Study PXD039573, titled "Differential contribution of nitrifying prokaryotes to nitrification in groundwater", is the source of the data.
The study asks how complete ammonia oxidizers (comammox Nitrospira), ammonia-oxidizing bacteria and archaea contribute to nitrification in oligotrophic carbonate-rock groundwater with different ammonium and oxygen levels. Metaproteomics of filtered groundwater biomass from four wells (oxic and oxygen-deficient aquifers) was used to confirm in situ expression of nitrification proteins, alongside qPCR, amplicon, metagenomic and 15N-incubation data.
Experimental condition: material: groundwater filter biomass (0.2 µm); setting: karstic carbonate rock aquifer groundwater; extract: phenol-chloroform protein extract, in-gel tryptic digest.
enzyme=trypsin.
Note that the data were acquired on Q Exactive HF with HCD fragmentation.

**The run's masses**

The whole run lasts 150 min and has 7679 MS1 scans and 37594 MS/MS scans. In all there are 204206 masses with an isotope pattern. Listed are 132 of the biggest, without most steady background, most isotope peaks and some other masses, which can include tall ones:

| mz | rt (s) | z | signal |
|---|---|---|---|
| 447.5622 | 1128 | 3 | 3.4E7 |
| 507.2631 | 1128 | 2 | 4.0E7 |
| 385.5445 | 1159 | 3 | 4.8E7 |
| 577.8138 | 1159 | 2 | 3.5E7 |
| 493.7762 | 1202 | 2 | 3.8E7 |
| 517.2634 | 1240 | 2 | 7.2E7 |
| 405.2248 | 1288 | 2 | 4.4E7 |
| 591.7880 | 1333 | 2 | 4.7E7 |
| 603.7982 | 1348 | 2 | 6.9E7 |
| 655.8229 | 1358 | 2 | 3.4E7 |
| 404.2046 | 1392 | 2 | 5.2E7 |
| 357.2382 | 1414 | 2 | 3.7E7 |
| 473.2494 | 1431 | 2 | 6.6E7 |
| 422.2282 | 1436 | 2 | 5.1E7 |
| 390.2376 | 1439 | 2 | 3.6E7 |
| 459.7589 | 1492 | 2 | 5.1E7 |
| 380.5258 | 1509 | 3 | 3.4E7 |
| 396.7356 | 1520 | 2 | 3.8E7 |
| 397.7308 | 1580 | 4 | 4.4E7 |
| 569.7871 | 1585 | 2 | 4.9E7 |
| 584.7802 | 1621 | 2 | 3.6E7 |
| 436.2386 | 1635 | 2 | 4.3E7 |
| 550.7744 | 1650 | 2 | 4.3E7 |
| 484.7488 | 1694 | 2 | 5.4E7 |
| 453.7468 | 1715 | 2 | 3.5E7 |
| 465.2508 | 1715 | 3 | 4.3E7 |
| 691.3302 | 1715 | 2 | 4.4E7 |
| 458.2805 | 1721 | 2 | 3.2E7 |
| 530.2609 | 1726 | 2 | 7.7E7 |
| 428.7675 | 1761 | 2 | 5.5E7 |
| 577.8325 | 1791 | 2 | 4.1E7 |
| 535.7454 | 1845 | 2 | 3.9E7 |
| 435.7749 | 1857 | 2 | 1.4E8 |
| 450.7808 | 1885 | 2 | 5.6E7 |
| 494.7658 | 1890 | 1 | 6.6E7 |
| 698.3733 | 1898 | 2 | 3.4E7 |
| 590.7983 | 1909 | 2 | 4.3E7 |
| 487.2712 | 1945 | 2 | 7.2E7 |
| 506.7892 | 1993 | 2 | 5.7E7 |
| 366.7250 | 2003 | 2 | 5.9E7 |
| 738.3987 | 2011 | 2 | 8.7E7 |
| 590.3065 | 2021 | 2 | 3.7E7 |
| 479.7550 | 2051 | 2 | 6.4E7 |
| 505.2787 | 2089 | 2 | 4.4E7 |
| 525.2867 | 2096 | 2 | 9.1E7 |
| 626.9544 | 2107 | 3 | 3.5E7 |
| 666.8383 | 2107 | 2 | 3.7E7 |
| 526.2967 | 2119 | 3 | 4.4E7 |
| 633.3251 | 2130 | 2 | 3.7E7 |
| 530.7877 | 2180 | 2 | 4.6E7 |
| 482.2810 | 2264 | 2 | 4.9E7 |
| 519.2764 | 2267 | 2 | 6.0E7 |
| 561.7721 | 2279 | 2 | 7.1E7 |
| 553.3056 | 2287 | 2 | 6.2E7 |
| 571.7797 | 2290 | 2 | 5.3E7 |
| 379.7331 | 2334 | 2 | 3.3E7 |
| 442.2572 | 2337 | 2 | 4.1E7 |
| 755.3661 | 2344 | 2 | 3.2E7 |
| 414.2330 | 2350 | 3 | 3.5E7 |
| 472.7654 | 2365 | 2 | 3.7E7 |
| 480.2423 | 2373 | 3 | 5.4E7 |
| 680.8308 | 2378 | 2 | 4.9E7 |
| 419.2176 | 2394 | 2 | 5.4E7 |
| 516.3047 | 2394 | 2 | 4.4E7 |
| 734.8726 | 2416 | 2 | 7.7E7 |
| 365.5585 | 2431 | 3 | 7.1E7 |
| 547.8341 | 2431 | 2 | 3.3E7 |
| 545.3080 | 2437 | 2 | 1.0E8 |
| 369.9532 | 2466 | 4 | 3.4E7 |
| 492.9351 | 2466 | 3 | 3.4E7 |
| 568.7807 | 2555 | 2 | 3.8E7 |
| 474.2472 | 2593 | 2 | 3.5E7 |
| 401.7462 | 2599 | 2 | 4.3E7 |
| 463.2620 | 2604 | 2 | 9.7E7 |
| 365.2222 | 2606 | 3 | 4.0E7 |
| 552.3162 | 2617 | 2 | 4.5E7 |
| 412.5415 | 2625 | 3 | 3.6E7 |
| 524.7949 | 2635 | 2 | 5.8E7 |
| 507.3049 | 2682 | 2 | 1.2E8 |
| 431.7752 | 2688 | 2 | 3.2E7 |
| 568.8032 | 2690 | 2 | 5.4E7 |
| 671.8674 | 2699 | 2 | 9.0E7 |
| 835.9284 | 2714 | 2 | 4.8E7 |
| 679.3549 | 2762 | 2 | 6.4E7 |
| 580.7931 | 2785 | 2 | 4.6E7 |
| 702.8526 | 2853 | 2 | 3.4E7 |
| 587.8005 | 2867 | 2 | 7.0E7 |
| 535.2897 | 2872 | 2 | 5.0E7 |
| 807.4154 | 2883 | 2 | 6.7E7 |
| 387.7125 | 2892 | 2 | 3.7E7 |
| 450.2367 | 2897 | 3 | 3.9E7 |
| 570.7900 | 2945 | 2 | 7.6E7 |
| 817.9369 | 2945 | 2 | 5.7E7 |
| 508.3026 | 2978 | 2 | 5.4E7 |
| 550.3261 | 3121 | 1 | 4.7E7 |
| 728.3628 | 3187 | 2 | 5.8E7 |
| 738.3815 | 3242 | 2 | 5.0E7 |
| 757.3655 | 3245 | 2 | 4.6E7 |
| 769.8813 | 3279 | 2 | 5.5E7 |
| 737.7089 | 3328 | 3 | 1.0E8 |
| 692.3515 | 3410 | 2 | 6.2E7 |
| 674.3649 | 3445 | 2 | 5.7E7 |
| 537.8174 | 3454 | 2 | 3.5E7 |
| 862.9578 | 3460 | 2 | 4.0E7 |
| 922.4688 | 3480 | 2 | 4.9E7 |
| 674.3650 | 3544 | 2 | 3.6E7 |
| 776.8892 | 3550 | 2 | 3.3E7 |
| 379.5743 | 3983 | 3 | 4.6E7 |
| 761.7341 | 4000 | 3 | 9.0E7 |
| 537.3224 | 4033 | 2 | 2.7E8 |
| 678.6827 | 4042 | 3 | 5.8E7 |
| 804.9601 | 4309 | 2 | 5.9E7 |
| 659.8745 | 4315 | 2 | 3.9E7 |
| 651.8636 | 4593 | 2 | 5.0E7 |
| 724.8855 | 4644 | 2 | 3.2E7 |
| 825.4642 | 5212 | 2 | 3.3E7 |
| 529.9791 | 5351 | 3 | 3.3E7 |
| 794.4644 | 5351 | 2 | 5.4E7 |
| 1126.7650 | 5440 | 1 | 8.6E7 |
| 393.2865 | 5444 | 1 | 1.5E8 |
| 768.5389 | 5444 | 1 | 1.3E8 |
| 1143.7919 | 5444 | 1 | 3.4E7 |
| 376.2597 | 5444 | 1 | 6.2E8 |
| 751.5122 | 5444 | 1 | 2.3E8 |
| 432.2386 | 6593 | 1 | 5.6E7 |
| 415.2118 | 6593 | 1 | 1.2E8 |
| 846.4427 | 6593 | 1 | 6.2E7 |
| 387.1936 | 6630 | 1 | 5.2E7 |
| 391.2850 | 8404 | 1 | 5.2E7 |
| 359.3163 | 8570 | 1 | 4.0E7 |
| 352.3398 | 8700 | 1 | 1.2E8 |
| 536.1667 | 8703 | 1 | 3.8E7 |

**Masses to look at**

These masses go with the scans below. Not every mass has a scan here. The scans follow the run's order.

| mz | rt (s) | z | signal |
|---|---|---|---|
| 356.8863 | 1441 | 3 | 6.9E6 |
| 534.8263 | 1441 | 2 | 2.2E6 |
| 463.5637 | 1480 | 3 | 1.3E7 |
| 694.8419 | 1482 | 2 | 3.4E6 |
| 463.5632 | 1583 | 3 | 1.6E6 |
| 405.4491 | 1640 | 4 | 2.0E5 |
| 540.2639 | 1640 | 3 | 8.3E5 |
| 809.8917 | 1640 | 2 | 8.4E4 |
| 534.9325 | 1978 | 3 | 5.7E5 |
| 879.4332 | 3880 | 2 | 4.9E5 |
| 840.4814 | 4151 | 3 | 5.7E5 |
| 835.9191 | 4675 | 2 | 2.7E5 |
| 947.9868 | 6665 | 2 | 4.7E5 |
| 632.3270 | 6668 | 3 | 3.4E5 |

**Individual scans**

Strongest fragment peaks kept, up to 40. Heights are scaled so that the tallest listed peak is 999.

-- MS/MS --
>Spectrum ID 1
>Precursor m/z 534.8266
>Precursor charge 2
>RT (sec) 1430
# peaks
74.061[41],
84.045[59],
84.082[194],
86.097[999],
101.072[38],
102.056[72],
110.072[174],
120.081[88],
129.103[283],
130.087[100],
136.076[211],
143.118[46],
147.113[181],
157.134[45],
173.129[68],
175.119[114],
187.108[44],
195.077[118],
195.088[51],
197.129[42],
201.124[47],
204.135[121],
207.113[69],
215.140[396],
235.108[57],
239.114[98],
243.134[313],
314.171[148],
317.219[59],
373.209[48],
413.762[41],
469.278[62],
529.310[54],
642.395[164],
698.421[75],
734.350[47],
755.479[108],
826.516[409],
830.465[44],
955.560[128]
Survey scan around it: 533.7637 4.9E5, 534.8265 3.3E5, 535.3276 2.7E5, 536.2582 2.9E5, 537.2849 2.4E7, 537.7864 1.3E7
Plausible peptides:
  IEAIIRPEK (confidence 0.99)
Peak annotations: 147.113 = y1, 373.209 = y3, 529.310 = y4, 642.395 = y5, 755.479 = y6, 826.516 = y7, 413.762 = y7^2+, 955.560 = y8, 243.134 = b2, 314.171 = b3, 129.103 = y1-H2O, 130.087 = y1-NH3, 469.278 = y8-H2O^2+, 215.140 = a2, 84.045 = imm(E-H2O), 84.082 = imm(K-NH3), 86.097 = imm(L/I), 102.056 = imm(E)

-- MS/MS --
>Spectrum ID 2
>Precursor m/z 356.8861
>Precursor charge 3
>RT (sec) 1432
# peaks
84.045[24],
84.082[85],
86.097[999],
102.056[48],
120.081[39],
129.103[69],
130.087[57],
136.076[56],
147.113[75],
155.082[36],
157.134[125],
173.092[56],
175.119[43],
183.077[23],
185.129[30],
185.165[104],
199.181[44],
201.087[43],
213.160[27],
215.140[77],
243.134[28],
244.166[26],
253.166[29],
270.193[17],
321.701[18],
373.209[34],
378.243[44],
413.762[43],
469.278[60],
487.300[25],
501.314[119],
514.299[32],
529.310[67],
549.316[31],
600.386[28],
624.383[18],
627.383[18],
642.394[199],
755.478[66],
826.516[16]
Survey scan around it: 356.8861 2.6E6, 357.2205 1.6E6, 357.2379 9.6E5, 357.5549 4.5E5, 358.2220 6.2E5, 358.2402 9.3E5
The same neutral mass as scan 1, in a different charge state and at about the same time. The peaks in common include that scan's b2, y1, y3, y4, y5, y6, y7 and y7^2+.
Plausible peptides:
  IEAIIRPEK (confidence 0.99)
Peak annotations: 147.113 = y1, 373.209 = y3, 529.310 = y4, 642.394 = y5, 321.701 = y5^2+, 755.478 = y6, 378.243 = y6^2+, 826.516 = y7, 413.762 = y7^2+, 243.134 = b2, 129.103 = y1-H2O, 130.087 = y1-NH3, 624.383 = y5-H2O, 469.278 = y8-H2O^2+, 215.140 = a2, 157.134 = AI-CO internal, 173.092 = EA-CO internal, 183.077 = EA-H2O internal, 185.129 = AI internal, 201.087 = EA internal, 270.193 = IR internal, 84.045 = imm(E-H2O), 84.082 = imm(K-NH3), 86.097 = imm(L/I), 102.056 = imm(E)

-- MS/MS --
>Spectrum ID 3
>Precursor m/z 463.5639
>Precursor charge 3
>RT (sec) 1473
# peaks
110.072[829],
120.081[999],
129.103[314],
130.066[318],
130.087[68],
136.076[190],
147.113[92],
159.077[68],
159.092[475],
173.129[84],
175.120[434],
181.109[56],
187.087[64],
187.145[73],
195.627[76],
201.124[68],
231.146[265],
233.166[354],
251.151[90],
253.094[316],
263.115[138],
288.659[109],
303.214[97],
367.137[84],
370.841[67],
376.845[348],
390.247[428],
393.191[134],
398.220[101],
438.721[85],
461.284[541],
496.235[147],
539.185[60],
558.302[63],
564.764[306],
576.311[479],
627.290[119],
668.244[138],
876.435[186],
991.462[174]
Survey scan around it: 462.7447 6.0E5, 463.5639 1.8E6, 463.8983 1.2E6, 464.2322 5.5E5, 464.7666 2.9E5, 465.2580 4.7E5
Plausible peptides:
  FLHDGGWDASKR (confidence 0.99)
Peak annotations: 175.120 = y1, 303.214 = y2, 390.247 = y3, 195.627 = y3^2+, 461.284 = y4, 231.146 = y4^2+, 576.311 = y5, 288.659 = y5^2+, 876.435 = y8, 438.721 = y8^2+, 991.462 = y9, 496.235 = y9^2+, 564.764 = y10^2+, 376.845 = y10^3+, 398.220 = b3, 627.290 = b6, 558.302 = y5-H2O, 233.166 = a2, 159.077 = AS internal, 251.151 = LH internal, 253.094 = HD internal, 367.137 = HDGG internal, 110.072 = imm(H), 120.081 = imm(F), 159.092 = imm(W)

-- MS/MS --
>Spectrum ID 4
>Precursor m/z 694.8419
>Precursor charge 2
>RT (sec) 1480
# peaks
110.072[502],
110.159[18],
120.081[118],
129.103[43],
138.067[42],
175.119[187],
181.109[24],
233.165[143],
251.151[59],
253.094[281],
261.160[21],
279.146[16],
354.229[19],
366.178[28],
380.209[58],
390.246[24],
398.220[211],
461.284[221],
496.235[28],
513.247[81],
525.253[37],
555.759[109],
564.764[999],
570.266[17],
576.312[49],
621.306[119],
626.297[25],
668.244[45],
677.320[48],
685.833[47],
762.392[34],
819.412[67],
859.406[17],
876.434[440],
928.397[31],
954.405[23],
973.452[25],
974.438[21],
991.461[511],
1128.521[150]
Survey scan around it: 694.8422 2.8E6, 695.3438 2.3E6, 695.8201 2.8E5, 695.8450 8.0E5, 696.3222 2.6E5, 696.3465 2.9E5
Same neutral mass as scan 3, in a different charge state and at about the same time. Shared peaks include scan 3's y1, y3, y4, y5, y8, y9, y9^2+ and y10^2+.
Plausible peptides:
  FLHDGGWDASKR (confidence 0.99)
Peak annotations: 175.119 = y1, 390.246 = y3, 461.284 = y4, 576.312 = y5, 762.392 = y6, 819.412 = y7, 876.434 = y8, 991.461 = y9, 496.235 = y9^2+, 1128.521 = y10, 564.764 = y10^2+, 621.306 = y11^2+, 261.160 = b2, 398.220 = b3, 513.247 = b4, 570.266 = b5, 928.397 = b8, 859.406 = y8-NH3, 973.452 = y9-H2O, 974.438 = y9-NH3, 555.759 = y10-H2O^2+, 380.209 = b3-H2O, 233.165 = a2, 685.833 = precursor-H2O^2+, 251.151 = LH internal, 253.094 = HD internal, 366.178 = LHD internal, 110.072 = imm(H), 120.081 = imm(F)

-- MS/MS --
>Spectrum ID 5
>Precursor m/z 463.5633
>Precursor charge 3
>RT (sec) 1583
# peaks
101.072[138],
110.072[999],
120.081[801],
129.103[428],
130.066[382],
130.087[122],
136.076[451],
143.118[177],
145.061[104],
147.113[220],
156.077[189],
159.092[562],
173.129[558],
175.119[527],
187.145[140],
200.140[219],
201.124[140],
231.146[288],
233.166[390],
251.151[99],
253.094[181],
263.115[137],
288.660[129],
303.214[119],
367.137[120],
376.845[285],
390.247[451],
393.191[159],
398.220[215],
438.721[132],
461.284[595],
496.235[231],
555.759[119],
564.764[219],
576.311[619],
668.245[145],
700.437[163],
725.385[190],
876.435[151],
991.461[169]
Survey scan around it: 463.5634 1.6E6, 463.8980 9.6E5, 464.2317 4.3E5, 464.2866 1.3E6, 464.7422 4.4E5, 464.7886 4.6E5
The same neutral mass as scan 4, in a different charge state, but 2 min later. Recurring here: that scan's y1, y3, y4, y5, y8, y9, y9^2+ and y10^2+.
Plausible peptides:
  FLHDGGWDASKR (confidence 0.99)
Peak annotations: 175.119 = y1, 303.214 = y2, 390.247 = y3, 461.284 = y4, 231.146 = y4^2+, 576.311 = y5, 288.660 = y5^2+, 876.435 = y8, 438.721 = y8^2+, 991.461 = y9, 496.235 = y9^2+, 564.764 = y10^2+, 376.845 = y10^3+, 398.220 = b3, 555.759 = y10-H2O^2+, 233.166 = a2, 251.151 = LH internal, 253.094 = HD internal, 367.137 = HDGG internal, 110.072 = imm(H), 120.081 = imm(F), 159.092 = imm(W)

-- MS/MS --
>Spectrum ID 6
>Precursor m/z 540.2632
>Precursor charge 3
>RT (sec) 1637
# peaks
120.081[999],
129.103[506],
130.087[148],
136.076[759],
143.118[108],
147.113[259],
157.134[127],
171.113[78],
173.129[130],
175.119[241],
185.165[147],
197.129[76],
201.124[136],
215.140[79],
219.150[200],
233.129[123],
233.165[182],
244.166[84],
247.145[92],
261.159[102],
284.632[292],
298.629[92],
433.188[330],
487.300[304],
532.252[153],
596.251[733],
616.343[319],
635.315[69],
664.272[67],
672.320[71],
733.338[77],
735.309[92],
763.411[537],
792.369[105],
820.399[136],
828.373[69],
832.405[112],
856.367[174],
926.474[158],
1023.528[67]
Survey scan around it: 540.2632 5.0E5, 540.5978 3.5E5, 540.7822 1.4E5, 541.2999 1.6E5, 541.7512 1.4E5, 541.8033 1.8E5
Plausible peptides:
  RM[Oxidation]EYPYFESRPK (confidence 0.99)
Peak annotations: 147.113 = y1, 244.166 = y2, 487.300 = y4, 616.343 = y5, 763.411 = y6, 926.474 = y7, 1023.528 = y8, 433.188 = b3, 596.251 = b4, 298.629 = b4^2+, 856.367 = b6, 129.103 = y1-H2O, 130.087 = y1-NH3, 532.252 = b4-CH4SO, 792.369 = b6-CH4SO, 828.373 = a6, 120.081 = imm(F), 136.076 = imm(Y)

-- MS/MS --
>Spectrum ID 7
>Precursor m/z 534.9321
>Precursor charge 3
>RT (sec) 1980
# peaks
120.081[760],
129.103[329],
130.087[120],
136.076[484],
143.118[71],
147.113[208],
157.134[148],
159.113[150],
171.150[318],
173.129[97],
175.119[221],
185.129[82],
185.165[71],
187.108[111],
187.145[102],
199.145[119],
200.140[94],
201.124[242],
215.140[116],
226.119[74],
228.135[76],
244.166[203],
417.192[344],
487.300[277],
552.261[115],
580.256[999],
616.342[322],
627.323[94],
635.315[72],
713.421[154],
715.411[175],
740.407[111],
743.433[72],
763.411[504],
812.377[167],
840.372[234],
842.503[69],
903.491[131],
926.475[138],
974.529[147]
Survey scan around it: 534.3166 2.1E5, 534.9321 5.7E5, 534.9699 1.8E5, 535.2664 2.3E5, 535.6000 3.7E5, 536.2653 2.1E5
Relative to scan 6, the neutral mass is about 15.99 Da lighter. Shared peaks include scan 6's y1, y2, y4, y5, y6 and y7. Shifted by that mass: scan 6's b3 to 417.192, b4 to 580.256, b6 to 840.372.
Plausible peptides:
  RMEYPYFESRPK (confidence 0.99)
Peak annotations: 147.113 = y1, 244.166 = y2, 487.300 = y4, 616.342 = y5, 763.411 = y6, 926.475 = y7, 417.192 = b3, 580.256 = b4, 840.372 = b6, 129.103 = y1-H2O, 130.087 = y1-NH3, 552.261 = a4, 812.377 = a6, 120.081 = imm(F), 136.076 = imm(Y)

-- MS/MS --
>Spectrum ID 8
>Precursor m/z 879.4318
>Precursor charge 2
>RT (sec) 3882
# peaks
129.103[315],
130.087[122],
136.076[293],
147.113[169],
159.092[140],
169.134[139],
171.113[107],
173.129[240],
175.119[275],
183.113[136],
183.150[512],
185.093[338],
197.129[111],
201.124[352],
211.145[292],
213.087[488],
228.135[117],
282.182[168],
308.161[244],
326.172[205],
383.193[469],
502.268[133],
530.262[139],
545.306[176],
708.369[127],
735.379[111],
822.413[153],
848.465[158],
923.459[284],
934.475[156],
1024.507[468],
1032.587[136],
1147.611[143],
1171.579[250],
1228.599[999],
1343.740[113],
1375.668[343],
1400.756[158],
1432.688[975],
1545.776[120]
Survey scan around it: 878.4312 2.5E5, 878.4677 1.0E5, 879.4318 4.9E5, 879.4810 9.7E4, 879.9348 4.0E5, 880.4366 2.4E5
Plausible peptides:
  DPIGFGFTTNYGEIAR (confidence 0.99)
Peak annotations: 175.119 = y1, 545.306 = y5, 708.369 = y6, 822.413 = y7, 923.459 = y8, 1024.507 = y9, 1171.579 = y10, 1228.599 = y11, 1375.668 = y12, 1432.688 = y13, 1545.776 = y14, 213.087 = b2, 326.172 = b3, 383.193 = b4, 530.262 = b5, 308.161 = b3-H2O, 185.093 = a2, 502.268 = a5, 171.113 = IG internal, 183.150 = PI-CO internal, 211.145 = PI internal, 136.076 = imm(Y)

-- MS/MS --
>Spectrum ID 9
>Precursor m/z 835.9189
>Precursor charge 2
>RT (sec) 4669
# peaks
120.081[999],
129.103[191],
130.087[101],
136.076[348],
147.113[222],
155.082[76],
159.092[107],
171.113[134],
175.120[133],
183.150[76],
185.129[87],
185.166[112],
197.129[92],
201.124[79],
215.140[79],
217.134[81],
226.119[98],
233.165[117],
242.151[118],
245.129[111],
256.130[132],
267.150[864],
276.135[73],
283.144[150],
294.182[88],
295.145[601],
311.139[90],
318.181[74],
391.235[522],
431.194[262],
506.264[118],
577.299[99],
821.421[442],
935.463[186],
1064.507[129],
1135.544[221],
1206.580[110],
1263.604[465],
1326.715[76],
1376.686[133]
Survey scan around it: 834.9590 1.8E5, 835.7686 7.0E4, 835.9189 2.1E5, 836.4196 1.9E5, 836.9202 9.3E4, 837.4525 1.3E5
Plausible peptides:
  FFIGAAENPFADPFK (confidence 0.99)
Peak annotations: 147.113 = y1, 294.182 = y2, 391.235 = y3, 506.264 = y4, 577.299 = y5, 821.421 = y7, 935.463 = y8, 1064.507 = y9, 1135.544 = y10, 1206.580 = y11, 1263.604 = y12, 1376.686 = y13, 295.145 = b2, 129.103 = y1-H2O, 130.087 = y1-NH3, 267.150 = a2, 171.113 = IG internal, 217.134 = PF-CO internal, 242.151 = IGA internal, 245.129 = PF internal, 318.181 = FIG internal, 431.194 = PFAD internal, 120.081 = imm(F)

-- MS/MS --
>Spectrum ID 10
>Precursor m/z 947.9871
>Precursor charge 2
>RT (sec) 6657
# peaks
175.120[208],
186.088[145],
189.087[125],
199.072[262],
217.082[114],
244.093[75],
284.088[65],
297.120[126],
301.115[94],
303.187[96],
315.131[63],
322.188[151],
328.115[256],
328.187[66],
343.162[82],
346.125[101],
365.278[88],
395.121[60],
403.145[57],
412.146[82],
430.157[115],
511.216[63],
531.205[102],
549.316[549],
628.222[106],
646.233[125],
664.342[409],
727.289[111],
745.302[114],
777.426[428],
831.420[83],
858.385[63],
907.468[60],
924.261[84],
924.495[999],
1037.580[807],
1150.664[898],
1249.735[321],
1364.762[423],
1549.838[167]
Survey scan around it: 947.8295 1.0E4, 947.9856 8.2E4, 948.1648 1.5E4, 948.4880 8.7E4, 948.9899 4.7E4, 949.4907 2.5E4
Plausible peptides:
  DTEGQDVLLFIDNIFR (confidence 0.99)
Peak annotations: 175.120 = y1, 322.188 = y2, 549.316 = y4, 664.342 = y5, 777.426 = y6, 924.495 = y7, 1037.580 = y8, 1150.664 = y9, 1249.735 = y10, 1364.762 = y11, 1549.838 = y13, 217.082 = b2, 346.125 = b3, 403.145 = b4, 531.205 = b5, 646.233 = b6, 745.302 = b7, 858.385 = b8, 907.468 = y7-NH3, 199.072 = b2-H2O, 328.115 = b3-H2O, 628.222 = b6-H2O, 727.289 = b7-H2O, 189.087 = a2, 186.088 = GQ internal, 244.093 = QD internal, 297.120 = EGQ-H2O internal, 301.115 = GQD internal, 315.131 = EGQ internal, 328.187 = DVL internal, 343.162 = QDV internal, 430.157 = EGQD internal

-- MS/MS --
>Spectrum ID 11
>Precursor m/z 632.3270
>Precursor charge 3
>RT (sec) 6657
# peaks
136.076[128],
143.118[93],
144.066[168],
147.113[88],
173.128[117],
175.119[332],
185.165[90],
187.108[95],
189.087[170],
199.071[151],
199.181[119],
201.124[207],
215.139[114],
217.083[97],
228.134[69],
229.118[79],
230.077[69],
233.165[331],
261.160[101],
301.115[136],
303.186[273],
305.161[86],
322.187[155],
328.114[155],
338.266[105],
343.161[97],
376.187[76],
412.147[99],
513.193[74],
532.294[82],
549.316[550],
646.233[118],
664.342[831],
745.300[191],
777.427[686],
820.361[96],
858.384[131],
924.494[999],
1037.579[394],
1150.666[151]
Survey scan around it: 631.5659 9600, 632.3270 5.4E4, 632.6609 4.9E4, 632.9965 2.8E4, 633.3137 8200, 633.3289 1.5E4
Same neutral mass as scan 10, at another charge and at about the same time. Shared peaks include that scan's y1, y2, y4, y5, y6, y7, y8 and y9.
Plausible peptides:
  DTEGQDVLLFIDNIFR (confidence 0.99)
Peak annotations: 175.119 = y1, 322.187 = y2, 549.316 = y4, 664.342 = y5, 777.427 = y6, 924.494 = y7, 1037.579 = y8, 1150.666 = y9, 217.083 = b2, 646.233 = b6, 745.300 = b7, 858.384 = b8, 305.161 = y2-NH3, 532.294 = y4-NH3, 199.071 = b2-H2O, 328.114 = b3-H2O, 513.193 = b5-H2O, 189.087 = a2, 201.124 = ID-CO internal, 228.134 = NI internal, 229.118 = ID internal, 230.077 = DN internal, 233.165 = LF-CO internal, 261.160 = LF internal, 301.115 = GQD internal, 343.161 = QDV internal, 376.187 = FID internal

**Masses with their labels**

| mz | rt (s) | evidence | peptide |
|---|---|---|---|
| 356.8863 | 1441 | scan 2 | IEAIIRPEK |
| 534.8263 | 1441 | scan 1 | IEAIIRPEK |
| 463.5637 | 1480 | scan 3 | FLHDGGWDASKR |
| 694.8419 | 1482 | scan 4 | FLHDGGWDASKR |
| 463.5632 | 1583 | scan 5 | FLHDGGWDASKR |
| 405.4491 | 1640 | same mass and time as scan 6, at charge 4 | RM[Oxidation]EYPYFESRPK |
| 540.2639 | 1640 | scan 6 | RM[Oxidation]EYPYFESRPK |
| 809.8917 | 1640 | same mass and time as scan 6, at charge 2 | RM[Oxidation]EYPYFESRPK |
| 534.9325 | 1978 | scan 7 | RMEYPYFESRPK |
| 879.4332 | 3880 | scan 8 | DPIGFGFTTNYGEIAR |
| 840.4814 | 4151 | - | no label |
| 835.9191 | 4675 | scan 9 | FFIGAAENPFADPFK |
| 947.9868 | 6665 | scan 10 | DTEGQDVLLFIDNIFR |
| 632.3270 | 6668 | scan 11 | DTEGQDVLLFIDNIFR |